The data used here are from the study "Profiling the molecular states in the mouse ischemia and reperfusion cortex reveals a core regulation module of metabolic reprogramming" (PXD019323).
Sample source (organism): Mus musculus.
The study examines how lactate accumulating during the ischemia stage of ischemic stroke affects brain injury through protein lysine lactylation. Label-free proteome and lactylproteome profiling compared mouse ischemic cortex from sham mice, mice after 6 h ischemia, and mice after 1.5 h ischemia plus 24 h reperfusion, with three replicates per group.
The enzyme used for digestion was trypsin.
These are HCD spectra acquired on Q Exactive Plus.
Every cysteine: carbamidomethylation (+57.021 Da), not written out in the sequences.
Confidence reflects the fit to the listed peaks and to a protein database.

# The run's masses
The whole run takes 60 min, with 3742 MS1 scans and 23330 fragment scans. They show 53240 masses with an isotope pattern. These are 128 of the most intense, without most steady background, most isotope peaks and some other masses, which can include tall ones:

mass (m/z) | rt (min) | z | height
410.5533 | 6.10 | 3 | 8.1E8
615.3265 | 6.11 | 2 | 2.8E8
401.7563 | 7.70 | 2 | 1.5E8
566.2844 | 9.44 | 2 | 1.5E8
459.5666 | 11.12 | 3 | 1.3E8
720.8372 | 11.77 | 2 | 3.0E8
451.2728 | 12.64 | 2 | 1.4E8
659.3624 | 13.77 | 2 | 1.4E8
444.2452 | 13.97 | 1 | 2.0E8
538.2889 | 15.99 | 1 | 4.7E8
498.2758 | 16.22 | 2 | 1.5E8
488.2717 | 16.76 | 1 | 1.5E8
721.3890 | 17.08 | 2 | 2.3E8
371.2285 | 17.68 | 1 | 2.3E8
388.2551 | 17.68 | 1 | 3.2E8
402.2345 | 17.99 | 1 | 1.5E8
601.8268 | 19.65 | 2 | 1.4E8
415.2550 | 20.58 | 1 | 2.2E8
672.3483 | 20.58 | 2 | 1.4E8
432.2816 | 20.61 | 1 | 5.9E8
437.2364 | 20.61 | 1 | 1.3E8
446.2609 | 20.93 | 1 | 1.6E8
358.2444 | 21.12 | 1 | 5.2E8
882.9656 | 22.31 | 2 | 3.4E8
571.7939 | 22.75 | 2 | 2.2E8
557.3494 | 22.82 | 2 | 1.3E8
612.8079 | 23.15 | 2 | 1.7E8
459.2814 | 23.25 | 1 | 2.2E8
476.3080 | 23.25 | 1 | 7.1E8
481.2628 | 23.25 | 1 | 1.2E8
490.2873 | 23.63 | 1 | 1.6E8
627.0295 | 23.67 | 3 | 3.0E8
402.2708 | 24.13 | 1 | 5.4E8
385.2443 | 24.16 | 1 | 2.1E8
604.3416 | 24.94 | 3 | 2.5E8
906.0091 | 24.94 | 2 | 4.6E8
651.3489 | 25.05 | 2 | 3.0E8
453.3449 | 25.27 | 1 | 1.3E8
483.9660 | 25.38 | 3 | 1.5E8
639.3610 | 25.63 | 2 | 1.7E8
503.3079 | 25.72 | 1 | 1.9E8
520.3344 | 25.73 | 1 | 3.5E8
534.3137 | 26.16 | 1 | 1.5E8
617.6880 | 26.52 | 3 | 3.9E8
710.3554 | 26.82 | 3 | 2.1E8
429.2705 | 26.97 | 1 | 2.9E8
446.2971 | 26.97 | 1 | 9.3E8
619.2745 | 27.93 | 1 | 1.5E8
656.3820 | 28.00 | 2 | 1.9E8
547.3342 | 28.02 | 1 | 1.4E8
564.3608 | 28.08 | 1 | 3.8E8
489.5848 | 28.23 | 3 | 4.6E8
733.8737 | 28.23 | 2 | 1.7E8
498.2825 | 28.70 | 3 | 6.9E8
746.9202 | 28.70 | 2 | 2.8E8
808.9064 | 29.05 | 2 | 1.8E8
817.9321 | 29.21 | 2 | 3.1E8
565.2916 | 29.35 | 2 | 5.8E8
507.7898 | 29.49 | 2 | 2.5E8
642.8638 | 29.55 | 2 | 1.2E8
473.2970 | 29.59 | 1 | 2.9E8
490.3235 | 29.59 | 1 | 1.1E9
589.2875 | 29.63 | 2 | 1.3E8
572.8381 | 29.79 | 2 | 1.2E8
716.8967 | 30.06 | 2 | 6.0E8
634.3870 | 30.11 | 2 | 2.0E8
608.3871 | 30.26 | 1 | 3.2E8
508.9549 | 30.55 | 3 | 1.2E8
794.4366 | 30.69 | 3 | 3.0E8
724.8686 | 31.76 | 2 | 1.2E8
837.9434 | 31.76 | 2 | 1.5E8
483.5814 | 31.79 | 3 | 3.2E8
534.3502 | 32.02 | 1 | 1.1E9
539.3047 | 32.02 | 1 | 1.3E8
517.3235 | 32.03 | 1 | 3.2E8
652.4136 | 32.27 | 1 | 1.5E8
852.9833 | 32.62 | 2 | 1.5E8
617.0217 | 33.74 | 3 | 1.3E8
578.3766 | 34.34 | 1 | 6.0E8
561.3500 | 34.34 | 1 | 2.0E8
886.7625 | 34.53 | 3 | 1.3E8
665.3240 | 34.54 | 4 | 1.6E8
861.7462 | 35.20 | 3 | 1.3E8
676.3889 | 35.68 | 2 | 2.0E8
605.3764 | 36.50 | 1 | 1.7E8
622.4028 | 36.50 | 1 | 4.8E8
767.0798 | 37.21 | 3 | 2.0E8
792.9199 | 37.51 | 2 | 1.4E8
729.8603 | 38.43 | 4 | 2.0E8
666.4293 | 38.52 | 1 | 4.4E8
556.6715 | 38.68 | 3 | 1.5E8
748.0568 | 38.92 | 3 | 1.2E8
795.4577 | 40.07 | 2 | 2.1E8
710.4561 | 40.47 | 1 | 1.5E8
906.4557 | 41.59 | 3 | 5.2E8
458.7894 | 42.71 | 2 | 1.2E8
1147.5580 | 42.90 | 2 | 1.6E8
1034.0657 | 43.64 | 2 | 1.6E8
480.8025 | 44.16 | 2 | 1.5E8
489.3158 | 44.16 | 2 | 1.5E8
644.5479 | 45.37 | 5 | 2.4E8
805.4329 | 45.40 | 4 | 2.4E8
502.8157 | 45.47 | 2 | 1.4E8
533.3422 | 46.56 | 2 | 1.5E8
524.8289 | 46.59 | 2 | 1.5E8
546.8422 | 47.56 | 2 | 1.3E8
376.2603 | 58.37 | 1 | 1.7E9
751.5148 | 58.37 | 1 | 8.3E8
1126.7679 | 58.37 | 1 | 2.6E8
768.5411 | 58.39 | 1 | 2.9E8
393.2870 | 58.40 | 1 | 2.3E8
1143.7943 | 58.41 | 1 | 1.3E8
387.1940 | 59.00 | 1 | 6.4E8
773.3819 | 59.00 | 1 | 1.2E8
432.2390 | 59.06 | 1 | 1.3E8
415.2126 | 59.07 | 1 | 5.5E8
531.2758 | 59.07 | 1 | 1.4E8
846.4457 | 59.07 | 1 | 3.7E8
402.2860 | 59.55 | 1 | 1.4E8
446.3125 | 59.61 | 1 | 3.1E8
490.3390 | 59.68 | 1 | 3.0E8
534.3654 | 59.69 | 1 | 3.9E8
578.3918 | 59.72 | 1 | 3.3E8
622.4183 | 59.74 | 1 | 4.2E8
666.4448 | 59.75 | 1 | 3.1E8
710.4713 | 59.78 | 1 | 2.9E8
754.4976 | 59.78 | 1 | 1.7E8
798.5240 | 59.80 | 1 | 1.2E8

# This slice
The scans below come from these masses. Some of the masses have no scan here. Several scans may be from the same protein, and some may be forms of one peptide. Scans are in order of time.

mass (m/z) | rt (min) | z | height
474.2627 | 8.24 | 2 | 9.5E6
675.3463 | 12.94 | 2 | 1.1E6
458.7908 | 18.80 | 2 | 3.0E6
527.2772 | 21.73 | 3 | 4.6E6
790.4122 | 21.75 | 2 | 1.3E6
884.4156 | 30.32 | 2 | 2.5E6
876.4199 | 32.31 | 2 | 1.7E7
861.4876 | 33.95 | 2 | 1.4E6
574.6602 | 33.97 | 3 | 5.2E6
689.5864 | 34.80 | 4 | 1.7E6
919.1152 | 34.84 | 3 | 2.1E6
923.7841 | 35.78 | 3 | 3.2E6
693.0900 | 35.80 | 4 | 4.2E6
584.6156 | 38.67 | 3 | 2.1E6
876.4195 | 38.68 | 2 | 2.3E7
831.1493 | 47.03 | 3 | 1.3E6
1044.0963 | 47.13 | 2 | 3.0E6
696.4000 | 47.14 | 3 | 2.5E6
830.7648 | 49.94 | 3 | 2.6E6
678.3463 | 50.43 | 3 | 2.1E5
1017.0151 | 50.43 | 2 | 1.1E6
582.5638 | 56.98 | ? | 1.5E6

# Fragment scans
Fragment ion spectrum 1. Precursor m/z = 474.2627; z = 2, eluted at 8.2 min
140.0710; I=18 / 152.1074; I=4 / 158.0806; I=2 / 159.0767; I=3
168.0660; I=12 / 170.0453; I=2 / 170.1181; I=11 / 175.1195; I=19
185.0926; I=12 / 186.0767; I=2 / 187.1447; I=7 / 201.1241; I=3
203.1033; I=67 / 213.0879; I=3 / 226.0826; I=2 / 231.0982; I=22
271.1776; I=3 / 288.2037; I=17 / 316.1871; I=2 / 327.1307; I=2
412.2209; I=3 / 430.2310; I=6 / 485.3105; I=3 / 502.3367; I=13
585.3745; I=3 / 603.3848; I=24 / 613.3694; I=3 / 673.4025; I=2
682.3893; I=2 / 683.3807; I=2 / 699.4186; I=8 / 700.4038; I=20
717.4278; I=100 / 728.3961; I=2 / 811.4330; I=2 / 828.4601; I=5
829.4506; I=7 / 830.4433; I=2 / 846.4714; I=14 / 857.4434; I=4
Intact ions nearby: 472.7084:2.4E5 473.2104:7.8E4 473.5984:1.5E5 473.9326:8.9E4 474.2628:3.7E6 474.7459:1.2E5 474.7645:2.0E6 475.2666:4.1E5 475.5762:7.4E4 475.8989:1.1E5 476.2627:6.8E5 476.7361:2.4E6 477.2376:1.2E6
Explained peaks:
175.1195: y1
288.2037: y2
502.3367: y3
603.3848: y4
717.4278: y5
846.4714: y6
231.0982: b2
271.1776: y2-NH3
485.3105: y3-NH3
585.3745: y4-H2O
699.4186: y5-H2O
700.4038: y5-NH3
828.4601: y6-H2O
829.4506: y6-NH3
213.0879: b2-H2O
327.1307: b3-H2O
203.1033: a2
316.1871: int TK(+86.04)
412.2209: int NTK(+86.04)-H2O
430.2310: int NTK(+86.04)
Match: TENTK(+86.04)LR (strong, 90%)

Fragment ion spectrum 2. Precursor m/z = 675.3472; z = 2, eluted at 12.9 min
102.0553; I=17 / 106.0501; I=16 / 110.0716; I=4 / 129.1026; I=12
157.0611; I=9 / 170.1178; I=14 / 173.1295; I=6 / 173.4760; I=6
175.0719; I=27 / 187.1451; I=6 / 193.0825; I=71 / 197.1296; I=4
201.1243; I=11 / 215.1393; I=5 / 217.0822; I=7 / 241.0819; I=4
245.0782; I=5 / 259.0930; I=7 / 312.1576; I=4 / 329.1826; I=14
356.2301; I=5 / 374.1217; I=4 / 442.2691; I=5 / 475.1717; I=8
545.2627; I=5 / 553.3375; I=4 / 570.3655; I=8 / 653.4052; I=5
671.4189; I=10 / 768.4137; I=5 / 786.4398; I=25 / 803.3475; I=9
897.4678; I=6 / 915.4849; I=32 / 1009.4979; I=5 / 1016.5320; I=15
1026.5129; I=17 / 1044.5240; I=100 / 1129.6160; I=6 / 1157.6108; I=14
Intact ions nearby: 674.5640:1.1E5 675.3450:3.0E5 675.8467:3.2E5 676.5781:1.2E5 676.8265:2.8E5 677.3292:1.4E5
Explained peaks:
106.0501: y1
193.0825: y2
356.2301: b3
570.3655: b4
671.4189: b5
786.4398: b6
915.4849: b7
1044.5240: b8
1157.6108: b9
175.0719: y2-H2O
553.3375: b4-NH3
653.4052: b5-H2O
897.4678: b7-H2O
1026.5129: b8-H2O
1016.5320: a8
1129.6160: a9
173.1295: int IS-CO
201.1243: int IS
217.0822: int TD
241.0819: int EE-H2O
245.0782: int DE
259.0930: int EE
329.1826: int NK(+86.04)
374.1217: int DEE
442.2691: int LNK(+86.04)
475.1717: int TDEE
545.2627: int NK(+86.04)TD
102.0553: immonium E
Match: KLNK(+86.04)TDEEISS (strong, 90%)

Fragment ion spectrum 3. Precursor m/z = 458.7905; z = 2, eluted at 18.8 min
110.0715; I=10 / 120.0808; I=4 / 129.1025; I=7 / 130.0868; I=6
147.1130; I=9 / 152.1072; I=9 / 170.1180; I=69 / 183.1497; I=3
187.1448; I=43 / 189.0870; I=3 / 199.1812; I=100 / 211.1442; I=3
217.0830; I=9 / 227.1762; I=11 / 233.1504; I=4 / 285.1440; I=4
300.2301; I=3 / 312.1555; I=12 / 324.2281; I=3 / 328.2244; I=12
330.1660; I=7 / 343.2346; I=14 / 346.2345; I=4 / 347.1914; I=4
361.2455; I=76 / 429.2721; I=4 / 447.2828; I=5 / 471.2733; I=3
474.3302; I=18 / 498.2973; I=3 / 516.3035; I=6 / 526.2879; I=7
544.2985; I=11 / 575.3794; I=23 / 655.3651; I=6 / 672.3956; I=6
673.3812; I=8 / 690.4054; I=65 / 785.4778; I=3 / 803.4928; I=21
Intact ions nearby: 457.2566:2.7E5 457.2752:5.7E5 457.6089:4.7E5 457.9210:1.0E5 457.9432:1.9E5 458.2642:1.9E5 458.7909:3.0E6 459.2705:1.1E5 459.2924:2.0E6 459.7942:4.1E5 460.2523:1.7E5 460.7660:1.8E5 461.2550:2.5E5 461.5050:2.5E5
Explained peaks:
147.1130: y1
361.2455: y2
474.3302: y3
575.3794: y4
690.4054: y5
803.4928: y6
227.1762: b2
129.1025: y1-H2O
130.0868: y1-NH3
343.2346: y2-H2O
672.3956: y5-H2O
673.3812: y5-NH3
785.4778: y6-H2O
199.1812: a2
189.0870: int DT-CO
217.0830: int DT
300.2301: int LK(+86.04)-CO
312.1555: int LDT-H2O
328.2244: int LK(+86.04)
330.1660: int LDT
429.2721: int TLK(+86.04)
544.2985: int DTLK(+86.04)
Match: LLDTLK(+86.04)K (strong, 90%)

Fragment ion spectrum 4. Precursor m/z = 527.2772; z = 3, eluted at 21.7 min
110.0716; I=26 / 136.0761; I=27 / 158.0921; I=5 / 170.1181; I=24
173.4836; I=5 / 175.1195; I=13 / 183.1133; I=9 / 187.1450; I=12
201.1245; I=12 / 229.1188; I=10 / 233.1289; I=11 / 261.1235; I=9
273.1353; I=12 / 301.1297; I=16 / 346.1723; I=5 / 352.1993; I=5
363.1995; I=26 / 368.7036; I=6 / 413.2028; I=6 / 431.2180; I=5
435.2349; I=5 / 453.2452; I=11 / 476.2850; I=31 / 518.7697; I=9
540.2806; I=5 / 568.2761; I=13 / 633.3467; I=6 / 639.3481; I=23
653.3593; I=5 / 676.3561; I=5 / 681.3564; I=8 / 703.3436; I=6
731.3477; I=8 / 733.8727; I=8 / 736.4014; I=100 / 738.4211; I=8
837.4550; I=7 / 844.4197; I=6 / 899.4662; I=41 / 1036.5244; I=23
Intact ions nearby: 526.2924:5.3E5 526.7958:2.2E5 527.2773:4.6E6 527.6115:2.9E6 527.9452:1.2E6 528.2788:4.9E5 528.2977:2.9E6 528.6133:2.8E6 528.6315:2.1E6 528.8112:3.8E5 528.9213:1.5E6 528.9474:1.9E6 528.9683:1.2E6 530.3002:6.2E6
Explained peaks:
175.1195: y1
363.1995: y3
476.2850: y4
639.3481: y5
736.4014: y6
368.7036: y6++
899.4662: y7
1036.5244: y8
518.7697: y8++
676.3561: y10++
733.8727: y11++
229.1188: b2
681.3564: b5
844.4197: b6
158.0921: y1-NH3
346.1723: y3-NH3
201.1245: a2
653.3593: a5
233.1289: int YP-CO
261.1235: int YP
273.1353: int HY-CO
301.1297: int HY
352.1993: int K(+86.04)H
413.2028: int DTK(+86.04)-H2O
431.2180: int DTK(+86.04)
435.2349: int TK(+86.04)H-H2O
453.2452: int TK(+86.04)H
568.2761: int DTK(+86.04)H
110.0716: immonium H
136.0761: immonium Y
Match: LDTK(+86.04)HYPYISTR (strong, 90%)

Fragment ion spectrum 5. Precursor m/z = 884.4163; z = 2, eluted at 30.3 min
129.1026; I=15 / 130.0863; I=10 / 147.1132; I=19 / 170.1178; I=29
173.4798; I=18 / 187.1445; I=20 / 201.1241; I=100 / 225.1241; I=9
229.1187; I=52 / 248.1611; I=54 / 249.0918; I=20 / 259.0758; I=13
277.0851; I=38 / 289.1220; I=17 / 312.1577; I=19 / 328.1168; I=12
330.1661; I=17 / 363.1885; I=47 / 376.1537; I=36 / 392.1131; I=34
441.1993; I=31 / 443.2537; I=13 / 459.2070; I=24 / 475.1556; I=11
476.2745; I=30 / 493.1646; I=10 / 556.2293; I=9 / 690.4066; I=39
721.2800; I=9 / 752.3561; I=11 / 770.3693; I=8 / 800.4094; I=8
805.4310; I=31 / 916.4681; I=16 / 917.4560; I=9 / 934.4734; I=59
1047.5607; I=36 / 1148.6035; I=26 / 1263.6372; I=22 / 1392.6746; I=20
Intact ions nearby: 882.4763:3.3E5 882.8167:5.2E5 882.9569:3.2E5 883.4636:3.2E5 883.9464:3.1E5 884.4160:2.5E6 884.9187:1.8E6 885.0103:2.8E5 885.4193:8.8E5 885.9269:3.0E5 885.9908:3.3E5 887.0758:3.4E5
Explained peaks:
147.1132: y1
248.1611: y2
363.1885: y3
476.2745: y4
690.4066: y5
805.4310: y6
934.4734: y7
1047.5607: y8
1148.6035: y9
1263.6372: y10
1392.6746: y11
770.3693: y12++
229.1187: b2
376.1537: b3
721.2800: b6
129.1026: y1-H2O
130.0863: y1-NH3
916.4681: y7-H2O
917.4560: y7-NH3
312.1577: b3-CH4SO
441.1993: b4-CH4SO
556.2293: b5-CH4SO
201.1241: a2
249.0918: int M(+15.99)E-CO
259.0758: int M(+15.99)E-H2O
277.0851: int M(+15.99)E
330.1661: int DK(+86.04)
392.1131: int M(+15.99)ED
443.2537: int DK(+86.04)L
459.2070: int EDK(+86.04)
493.1646: int M(+15.99)EDT
Match: DIM(+15.99)EDTIEDK(+86.04)LDTK (strong, 90%)

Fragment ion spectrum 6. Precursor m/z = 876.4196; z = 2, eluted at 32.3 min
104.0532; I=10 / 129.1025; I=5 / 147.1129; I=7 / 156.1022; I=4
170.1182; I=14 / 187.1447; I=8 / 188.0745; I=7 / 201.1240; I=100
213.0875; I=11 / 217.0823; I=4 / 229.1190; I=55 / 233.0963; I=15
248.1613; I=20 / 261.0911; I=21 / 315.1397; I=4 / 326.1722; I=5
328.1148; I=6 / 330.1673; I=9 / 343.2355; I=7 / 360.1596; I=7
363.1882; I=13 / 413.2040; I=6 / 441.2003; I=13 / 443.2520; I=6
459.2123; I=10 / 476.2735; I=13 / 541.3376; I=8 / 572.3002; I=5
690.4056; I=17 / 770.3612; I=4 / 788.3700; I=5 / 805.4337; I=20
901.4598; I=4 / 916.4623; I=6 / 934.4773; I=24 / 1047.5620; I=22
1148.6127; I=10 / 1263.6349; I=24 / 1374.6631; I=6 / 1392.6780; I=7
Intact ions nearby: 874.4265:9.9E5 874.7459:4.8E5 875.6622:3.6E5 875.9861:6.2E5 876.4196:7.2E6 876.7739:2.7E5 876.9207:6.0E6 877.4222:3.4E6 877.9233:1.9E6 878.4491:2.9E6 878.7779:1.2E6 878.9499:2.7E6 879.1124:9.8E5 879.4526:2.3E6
Compared with scan 5, the neutral mass is about 15.99 Da lighter. Shared peaks include scan 5's y4, y5, y6, y7, y8, y9, y10 and y11. Moved by the same mass: scan 5's b3 to 360.1596.
Explained peaks:
147.1129: y1
248.1613: y2
363.1882: y3
476.2735: y4
690.4056: y5
805.4337: y6
934.4773: y7
1047.5620: y8
1148.6127: y9
1263.6349: y10
1392.6780: y11
229.1190: b2
360.1596: b3
129.1025: y1-H2O
916.4623: y7-H2O
1374.6631: y11-H2O
201.1240: a2
217.0823: int DT
233.0963: int ME-CO
261.0911: int ME
330.1673: int DK(+86.04)
441.2003: int EDK(+86.04)-H2O
443.2520: int DK(+86.04)L
459.2123: int EDK(+86.04)
104.0532: immonium M
Match: DIMEDTIEDK(+86.04)LDTK (strong, 90%)

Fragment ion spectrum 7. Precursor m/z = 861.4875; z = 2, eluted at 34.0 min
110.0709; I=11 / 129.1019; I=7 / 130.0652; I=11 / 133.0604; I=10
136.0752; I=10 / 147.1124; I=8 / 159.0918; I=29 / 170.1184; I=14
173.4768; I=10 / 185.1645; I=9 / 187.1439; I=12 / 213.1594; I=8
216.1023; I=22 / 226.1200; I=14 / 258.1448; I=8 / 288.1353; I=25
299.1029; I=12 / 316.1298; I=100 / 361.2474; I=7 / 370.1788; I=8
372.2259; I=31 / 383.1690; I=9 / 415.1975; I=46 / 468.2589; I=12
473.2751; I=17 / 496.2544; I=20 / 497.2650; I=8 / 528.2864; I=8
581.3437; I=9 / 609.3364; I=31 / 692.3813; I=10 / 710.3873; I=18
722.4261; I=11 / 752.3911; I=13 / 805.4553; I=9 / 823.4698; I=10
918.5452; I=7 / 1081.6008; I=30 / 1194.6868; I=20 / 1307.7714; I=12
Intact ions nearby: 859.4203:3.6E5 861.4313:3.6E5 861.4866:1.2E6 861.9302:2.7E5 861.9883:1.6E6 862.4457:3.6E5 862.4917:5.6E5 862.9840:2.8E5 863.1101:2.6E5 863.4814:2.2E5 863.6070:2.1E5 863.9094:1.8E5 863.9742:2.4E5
Explained peaks:
147.1124: y1
372.2259: y3
473.2751: y4
1081.6008: y10
1194.6868: y11
1307.7714: y12
316.1298: b2
415.1975: b3
528.2864: b4
129.1019: y1-H2O
258.1448: y2-NH3
288.1353: a2
185.1645: int VL-CO
213.1594: int VL
226.1200: int PQ
383.1690: int GSTH
110.0709: immonium H
159.0918: immonium W
Match: WEVLIGSTHILTPQK (very strong, 99%)

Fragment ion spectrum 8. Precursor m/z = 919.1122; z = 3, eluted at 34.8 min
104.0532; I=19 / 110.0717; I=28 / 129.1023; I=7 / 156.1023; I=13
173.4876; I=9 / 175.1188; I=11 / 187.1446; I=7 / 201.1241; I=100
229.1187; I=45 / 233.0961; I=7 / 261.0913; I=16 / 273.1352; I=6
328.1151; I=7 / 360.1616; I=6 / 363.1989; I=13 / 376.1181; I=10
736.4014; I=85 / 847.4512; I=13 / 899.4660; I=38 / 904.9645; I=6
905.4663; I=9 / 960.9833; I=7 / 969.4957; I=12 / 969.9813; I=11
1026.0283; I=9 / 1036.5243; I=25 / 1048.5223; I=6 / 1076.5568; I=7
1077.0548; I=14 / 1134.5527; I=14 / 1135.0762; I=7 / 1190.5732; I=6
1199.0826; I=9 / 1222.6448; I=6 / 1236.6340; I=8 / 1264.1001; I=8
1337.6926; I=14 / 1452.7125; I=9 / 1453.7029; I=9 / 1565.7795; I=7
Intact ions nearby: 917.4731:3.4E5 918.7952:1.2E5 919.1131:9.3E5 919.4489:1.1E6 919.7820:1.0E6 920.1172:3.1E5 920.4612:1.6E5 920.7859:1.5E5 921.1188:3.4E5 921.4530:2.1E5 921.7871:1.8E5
Against scan 4, the neutral mass is about 1175.51 Da heavier. The peaks in common include that scan's y1, y3, y6, y7 and y8. Moved by the same mass, divided by the ion's charge: scan 4's y10++ to 1264.1001 (y20++ here).
Explained peaks:
175.1188: y1
363.1989: y3
736.4014: y6
899.4660: y7
1036.5243: y8
1236.6340: y9
1337.6926: y10
1452.7125: y11
847.4512: y13++
904.9645: y14++
969.4957: y15++
1026.0283: y16++
1076.5568: y17++
1264.1001: y20++
229.1187: b2
360.1616: b3
960.9833: y15-NH3++
201.1241: a2
233.0961: int ME-CO
261.0913: int ME
376.1181: int MED
104.0532: immonium M
110.0717: immonium H
905.4663: y14++ 13C
1077.0548: y17++ 13C
Match: DIMEDTIEDKLDTK(+72.02)HYPYISTR (strong, 90%)

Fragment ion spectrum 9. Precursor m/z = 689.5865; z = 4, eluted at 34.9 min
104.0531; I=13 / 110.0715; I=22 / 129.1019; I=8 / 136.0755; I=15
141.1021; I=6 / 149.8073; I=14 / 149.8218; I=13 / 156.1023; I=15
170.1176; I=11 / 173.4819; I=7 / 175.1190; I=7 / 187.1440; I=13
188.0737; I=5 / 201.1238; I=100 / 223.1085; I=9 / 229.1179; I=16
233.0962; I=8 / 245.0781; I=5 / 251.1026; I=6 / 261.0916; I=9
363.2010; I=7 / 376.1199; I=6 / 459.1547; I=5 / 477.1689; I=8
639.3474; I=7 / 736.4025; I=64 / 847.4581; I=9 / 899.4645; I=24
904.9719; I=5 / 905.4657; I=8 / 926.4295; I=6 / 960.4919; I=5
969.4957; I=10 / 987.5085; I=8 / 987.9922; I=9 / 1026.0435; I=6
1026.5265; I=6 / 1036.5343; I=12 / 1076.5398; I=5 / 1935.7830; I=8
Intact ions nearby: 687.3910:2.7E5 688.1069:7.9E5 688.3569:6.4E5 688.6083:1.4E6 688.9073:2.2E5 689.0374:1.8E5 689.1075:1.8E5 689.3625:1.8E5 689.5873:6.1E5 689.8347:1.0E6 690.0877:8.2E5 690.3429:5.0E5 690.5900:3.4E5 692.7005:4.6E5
Explained peaks:
175.1190: y1
363.2010: y3
639.3474: y5
736.4025: y6
899.4645: y7
1036.5343: y8
847.4581: y13++
904.9719: y14++
969.4957: y15++
1026.0435: y16++
1076.5398: y17++
229.1179: b2
960.4919: y15-H2O++
201.1238: a2
233.0962: int ME-CO
245.0781: int ED
261.0916: int ME
376.1199: int MED
477.1689: int MEDT
104.0531: immonium M
110.0715: immonium H
136.0755: immonium Y
905.4657: y14++ 13C
Match: DIMEDTIEDK(+72.02)LDTKHYPYISTR (weak, 50%); DIMEDTIEDKLDTK(+72.02)HYPYISTR (weak, 40%)
Same sequence; the site is what is uncertain.

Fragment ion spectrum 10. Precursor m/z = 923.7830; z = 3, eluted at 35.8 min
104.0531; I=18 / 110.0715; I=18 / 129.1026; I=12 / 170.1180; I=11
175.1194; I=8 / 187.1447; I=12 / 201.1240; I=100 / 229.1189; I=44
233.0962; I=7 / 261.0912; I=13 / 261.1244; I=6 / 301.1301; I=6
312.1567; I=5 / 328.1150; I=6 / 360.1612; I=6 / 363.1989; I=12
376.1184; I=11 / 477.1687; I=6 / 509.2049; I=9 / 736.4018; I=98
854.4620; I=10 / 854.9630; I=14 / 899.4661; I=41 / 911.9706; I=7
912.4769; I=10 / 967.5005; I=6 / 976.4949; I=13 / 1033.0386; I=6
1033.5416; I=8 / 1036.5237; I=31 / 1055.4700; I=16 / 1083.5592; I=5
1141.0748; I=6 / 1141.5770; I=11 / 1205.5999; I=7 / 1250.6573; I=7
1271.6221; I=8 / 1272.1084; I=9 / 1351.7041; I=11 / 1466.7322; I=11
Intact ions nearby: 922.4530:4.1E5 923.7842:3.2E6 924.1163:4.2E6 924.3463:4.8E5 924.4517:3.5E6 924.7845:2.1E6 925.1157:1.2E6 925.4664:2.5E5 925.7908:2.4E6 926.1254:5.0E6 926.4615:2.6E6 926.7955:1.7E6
Relative to scan 4, the neutral mass is about 1189.52 Da heavier. The peaks in common include that scan's y1, y3, y6, y7 and y8.
Explained peaks:
175.1194: y1
363.1989: y3
736.4018: y6
899.4661: y7
1036.5237: y8
1250.6573: y9
1351.7041: y10
1466.7322: y11
854.4620: y13++
911.9706: y14++
976.4949: y15++
1033.0386: y16++
1083.5592: y17++
1141.0748: y18++
1205.5999: y19++
229.1189: b2
360.1612: b3
201.1240: a2
233.0962: int ME-CO
261.0912: int ME
261.1244: int YP
301.1301: int HY
376.1184: int MED
477.1687: int MEDT
104.0531: immonium M
110.0715: immonium H
854.9630: y13++ 13C
912.4769: y14++ 13C
1033.5416: y16++ 13C
1141.5770: y18++ 13C
Match: DIMEDTIEDKLDTK(+86.04)HYPYISTR (strong, 90%)

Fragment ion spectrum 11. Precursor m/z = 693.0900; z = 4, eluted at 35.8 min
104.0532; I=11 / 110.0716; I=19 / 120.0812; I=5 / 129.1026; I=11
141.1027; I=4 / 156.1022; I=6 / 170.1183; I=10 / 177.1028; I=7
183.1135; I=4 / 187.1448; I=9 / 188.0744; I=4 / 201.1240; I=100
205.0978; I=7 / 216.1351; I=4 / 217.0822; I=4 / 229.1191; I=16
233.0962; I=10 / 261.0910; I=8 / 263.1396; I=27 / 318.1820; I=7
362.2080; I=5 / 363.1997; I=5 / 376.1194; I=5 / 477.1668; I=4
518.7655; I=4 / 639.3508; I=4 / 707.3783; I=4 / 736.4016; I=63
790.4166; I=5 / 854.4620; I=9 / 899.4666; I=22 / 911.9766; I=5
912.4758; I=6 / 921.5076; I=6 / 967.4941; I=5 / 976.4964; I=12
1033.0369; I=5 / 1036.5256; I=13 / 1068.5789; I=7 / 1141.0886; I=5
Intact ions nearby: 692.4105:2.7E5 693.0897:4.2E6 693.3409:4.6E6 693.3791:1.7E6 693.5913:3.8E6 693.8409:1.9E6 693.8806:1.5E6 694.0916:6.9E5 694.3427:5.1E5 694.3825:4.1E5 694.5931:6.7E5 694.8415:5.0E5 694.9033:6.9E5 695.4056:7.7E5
Same neutral mass as scan 10, at another charge and at about the same time. Shared peaks include that scan's y6, y7, y8, y13++, y14++, y15++, y16++ and y18++.
Explained peaks:
363.1997: y3
639.3508: y5
736.4016: y6
899.4666: y7
1036.5256: y8
518.7655: y8++
790.4166: y12++
854.4620: y13++
911.9766: y14++
976.4964: y15++
1033.0369: y16++
1141.0886: y18++
229.1191: b2
967.4941: y15-H2O++
201.1240: a2
217.0822: int DT
233.0962: int ME-CO
261.0910: int ME
376.1194: int MED
477.1668: int MEDT
104.0532: immonium M
110.0716: immonium H
912.4758: y14++ 13C
Match: DIMEDTIEDKLDTK(+86.04)HYPYISTR (moderate, 70%); DIMEDTIEDK(+86.04)LDTKHYPYISTR (very weak, 10%)
Same sequence; the site is what is uncertain.

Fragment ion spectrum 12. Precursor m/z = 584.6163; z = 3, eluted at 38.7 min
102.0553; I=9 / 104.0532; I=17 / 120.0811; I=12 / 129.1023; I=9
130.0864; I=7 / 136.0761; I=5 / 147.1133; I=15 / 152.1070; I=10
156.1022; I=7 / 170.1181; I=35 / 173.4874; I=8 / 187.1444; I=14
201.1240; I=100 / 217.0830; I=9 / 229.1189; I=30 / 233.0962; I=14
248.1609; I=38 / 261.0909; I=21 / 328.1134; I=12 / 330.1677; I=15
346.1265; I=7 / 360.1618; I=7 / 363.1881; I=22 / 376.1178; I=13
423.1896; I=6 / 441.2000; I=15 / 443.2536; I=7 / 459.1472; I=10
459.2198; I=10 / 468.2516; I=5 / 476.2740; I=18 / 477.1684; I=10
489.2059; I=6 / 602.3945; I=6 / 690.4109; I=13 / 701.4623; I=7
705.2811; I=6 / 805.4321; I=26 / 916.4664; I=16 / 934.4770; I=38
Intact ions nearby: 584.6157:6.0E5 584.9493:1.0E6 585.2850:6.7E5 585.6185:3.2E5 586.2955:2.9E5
The same neutral mass as scan 6, at another charge, but 6 min later. Shared peaks include scan 6's b3, y1, y2, y3, y4, y5, y6 and y7.
Explained peaks:
147.1133: y1
248.1609: y2
363.1881: y3
476.2740: y4
690.4109: y5
805.4321: y6
934.4770: y7
229.1189: b2
360.1618: b3
489.2059: b4
705.2811: b6
129.1023: y1-H2O
130.0864: y1-NH3
916.4664: y7-H2O
201.1240: a2
217.0830: int DT
233.0962: int ME-CO
261.0909: int ME
328.1134: int EDT-H2O
330.1677: int DK(+86.04)
346.1265: int EDT
376.1178: int MED
443.2536: int DK(+86.04)L
477.1684: int MEDT
102.0553: immonium E
104.0532: immonium M
Match: DIMEDTIEDK(+86.04)LDTK (strong, 90%)

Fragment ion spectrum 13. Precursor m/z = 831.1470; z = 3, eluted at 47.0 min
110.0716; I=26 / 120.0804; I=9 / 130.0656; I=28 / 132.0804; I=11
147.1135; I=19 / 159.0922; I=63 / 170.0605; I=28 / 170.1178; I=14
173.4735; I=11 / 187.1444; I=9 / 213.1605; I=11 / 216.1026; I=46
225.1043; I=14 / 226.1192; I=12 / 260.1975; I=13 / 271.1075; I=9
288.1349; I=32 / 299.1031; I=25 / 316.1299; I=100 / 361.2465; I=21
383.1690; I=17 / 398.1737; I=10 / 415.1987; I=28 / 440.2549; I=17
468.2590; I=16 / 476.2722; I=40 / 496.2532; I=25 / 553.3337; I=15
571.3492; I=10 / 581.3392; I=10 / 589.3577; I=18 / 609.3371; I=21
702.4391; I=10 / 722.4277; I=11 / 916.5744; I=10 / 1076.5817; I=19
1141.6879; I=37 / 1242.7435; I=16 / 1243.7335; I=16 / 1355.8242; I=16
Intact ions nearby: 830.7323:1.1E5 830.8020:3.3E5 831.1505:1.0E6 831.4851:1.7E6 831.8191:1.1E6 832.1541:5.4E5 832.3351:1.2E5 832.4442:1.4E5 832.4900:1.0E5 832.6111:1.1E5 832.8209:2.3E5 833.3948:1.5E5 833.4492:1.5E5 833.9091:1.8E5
Relative to scan 7, this peptide measures about 769.46 Da heavier. The peaks in common include scan 7's b2, b3 and y1. Shifted by that mass: that scan's y3 to 1141.6879 (y9 here), y4 to 1242.7435 (y10 here).
Explained peaks:
147.1135: y1
260.1975: y2
361.2465: y3
476.2722: y4
589.3577: y5
702.4391: y6
916.5744: y7
1141.6879: y9
571.3492: y9++
1242.7435: y10
1355.8242: y11
316.1299: b2
415.1987: b3
288.1349: a2
213.1605: int VL
226.1192: int PQ
383.1690: int GSTH
440.2549: int PQK(+86.04)
553.3337: int PQK(+86.04)L
110.0716: immonium H
159.0922: immonium W
Match: WEVLIGSTHILTPQK(+86.04)LLDTLK (strong, 90%)

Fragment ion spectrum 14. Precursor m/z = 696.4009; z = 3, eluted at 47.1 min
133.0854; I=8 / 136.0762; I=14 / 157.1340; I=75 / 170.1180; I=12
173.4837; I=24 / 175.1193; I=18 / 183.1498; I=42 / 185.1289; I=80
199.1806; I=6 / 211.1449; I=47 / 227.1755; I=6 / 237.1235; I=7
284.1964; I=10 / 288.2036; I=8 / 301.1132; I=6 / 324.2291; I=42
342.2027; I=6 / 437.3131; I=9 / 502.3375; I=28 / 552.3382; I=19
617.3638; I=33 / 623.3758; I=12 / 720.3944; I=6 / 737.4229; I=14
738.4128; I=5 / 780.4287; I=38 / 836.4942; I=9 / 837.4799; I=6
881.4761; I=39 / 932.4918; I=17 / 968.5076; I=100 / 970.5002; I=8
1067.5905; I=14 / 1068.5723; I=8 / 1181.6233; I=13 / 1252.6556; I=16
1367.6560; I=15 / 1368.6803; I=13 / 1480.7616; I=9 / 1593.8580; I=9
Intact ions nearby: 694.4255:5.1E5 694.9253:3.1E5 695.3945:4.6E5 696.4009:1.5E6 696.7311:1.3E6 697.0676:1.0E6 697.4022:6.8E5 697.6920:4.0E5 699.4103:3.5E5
Explained peaks:
175.1193: y1
288.2036: y2
502.3375: y3
617.3638: y4
780.4287: y5
881.4761: y6
968.5076: y7
1181.6233: y9
1252.6556: y10
1480.7616: y12
1593.8580: y13
185.1289: b2
284.1964: b3
157.1340: a2
183.1498: int PI-CO
199.1806: int IL-CO
211.1449: int PI
227.1755: int IL
301.1132: int DAN
324.2291: int PIL
342.2027: int LLD
437.3131: int PILL
552.3382: int PILLD
623.3758: int PILLDA
136.0762: immonium Y
Match: AIVPILLDANVSTYDK(+86.04)IR (strong, 90%)

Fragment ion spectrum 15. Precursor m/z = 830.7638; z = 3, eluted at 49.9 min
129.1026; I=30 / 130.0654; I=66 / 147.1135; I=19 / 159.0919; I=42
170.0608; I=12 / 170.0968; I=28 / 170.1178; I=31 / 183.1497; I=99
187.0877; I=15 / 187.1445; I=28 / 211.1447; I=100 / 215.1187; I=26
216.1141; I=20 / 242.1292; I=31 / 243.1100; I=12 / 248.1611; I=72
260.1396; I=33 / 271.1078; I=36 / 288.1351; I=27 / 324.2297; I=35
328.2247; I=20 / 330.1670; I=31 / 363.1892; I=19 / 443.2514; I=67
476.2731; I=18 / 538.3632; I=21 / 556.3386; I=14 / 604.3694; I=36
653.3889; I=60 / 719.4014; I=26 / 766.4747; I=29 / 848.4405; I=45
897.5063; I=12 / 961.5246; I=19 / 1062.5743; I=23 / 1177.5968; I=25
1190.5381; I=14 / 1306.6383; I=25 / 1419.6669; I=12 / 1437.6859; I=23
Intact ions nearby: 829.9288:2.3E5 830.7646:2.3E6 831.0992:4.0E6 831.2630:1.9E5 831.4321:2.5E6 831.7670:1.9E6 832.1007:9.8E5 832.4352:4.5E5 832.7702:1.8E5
Relative to scan 12, this peptide measures about 738.44 Da heavier. The peaks in common include that scan's y1, y2, y3 and y4.
Explained peaks:
147.1135: y1
248.1611: y2
363.1892: y3
476.2731: y4
604.3694: y5
719.4014: y6
848.4405: y7
961.5246: y8
1062.5743: y9
1177.5968: y10
1306.6383: y11
1437.6859: y12
288.1351: b2
129.1026: y1-H2O
1419.6669: y12-H2O
260.1396: a2
324.2297: int PII
330.1670: int DTI
443.2514: int IK(+86.04)D
538.3632: int PIIK(+86.04)
556.3386: int IIK(+86.04)D
653.3889: int PIIK(+86.04)D
766.4747: int PIIK(+86.04)DI
159.0919: immonium W
Match: WTPIIK(+86.04)DIMEDTIEDKLDTK (moderate, 80%)

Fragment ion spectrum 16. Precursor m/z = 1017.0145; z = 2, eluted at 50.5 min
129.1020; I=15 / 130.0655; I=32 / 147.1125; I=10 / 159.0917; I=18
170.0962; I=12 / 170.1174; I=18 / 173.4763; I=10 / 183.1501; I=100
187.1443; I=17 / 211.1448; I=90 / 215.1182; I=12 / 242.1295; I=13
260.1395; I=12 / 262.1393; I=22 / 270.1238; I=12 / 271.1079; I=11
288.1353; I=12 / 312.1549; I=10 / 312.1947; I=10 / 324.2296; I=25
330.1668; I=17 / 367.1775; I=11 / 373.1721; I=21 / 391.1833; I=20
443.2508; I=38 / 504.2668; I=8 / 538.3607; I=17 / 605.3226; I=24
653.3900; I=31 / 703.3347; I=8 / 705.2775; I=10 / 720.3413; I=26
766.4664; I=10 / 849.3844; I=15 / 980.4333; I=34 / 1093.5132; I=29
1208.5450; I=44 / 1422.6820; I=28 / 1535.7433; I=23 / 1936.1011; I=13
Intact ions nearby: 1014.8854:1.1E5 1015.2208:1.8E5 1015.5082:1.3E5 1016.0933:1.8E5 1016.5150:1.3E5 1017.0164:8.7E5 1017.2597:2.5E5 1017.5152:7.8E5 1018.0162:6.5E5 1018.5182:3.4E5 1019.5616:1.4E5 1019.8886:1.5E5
Explained peaks:
147.1125: y1
262.1393: y2
391.1833: y3
504.2668: y4
605.3226: y5
720.3413: y6
849.3844: y7
980.4333: y8
1093.5132: y9
1208.5450: y10
1422.6820: y11
1535.7433: y12
288.1353: b2
129.1020: y1-H2O
373.1721: y3-H2O
703.3347: y11-NH3++
270.1238: b2-H2O
367.1775: b3-H2O
260.1395: a2
183.1501: int PI-CO
211.1448: int PI
312.1947: int TPI
324.2296: int PII
330.1668: int K(+86.04)D
443.2508: int IK(+86.04)D
538.3607: int PIIK(+86.04)
653.3900: int PIIK(+86.04)D
159.0917: immonium W
Match: WTPIIK(+86.04)DIMEDTIEDK (strong, 90%)

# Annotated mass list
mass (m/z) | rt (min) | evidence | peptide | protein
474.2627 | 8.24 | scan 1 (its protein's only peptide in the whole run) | TENTK(+86.04)LR | Cspg5 (rests on one peptide)
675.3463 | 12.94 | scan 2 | KLNK(+86.04)TDEEISS | Stxbp1
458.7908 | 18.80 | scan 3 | LLDTLK(+86.04)K | Stxbp1
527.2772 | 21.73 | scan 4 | LDTK(+86.04)HYPYISTR | Stxbp1
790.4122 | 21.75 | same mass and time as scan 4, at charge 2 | LDTK(+86.04)HYPYISTR | Stxbp1
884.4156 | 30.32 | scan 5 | DIM(+15.99)EDTIEDK(+86.04)LDTK | Stxbp1
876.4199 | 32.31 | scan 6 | DIMEDTIEDK(+86.04)LDTK | Stxbp1
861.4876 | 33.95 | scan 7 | WEVLIGSTHILTPQK | Stxbp1
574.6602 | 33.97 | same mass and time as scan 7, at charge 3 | WEVLIGSTHILTPQK | Stxbp1
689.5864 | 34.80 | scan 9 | DIMEDTIEDK(+72.02)LDTKHYPYISTR (site uncertain) | Stxbp1
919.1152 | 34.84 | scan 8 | DIMEDTIEDKLDTK(+72.02)HYPYISTR | Stxbp1
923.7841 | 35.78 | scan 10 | DIMEDTIEDKLDTK(+86.04)HYPYISTR | Stxbp1
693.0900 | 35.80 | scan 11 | DIMEDTIEDKLDTK(+86.04)HYPYISTR (uncertain) | Stxbp1, if the peptide is right
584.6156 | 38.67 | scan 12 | DIMEDTIEDK(+86.04)LDTK | Stxbp1
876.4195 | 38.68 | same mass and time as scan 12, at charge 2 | DIMEDTIEDK(+86.04)LDTK | Stxbp1
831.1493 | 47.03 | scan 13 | WEVLIGSTHILTPQK(+86.04)LLDTLK | Stxbp1
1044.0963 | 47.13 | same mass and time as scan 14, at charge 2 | AIVPILLDANVSTYDK(+86.04)IR | Stxbp1
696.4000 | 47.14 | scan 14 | AIVPILLDANVSTYDK(+86.04)IR | Stxbp1
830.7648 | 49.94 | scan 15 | WTPIIK(+86.04)DIMEDTIEDKLDTK (uncertain) | Stxbp1, if the peptide is right
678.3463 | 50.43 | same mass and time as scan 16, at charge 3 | WTPIIK(+86.04)DIMEDTIEDK | Stxbp1
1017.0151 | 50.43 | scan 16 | WTPIIK(+86.04)DIMEDTIEDK | Stxbp1
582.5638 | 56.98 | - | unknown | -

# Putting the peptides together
- Scans 2, 3, 4, 5, 6, 7, 8, 9, 10, 12, 13, 14 and 16: 9 peptides of Syntaxin-binding protein 1 (Stxbp1, O08599). These scans cover residues 389-406, 478-505 and 563-594 of its 594 residues. Scans 11 and 15 may belong here too.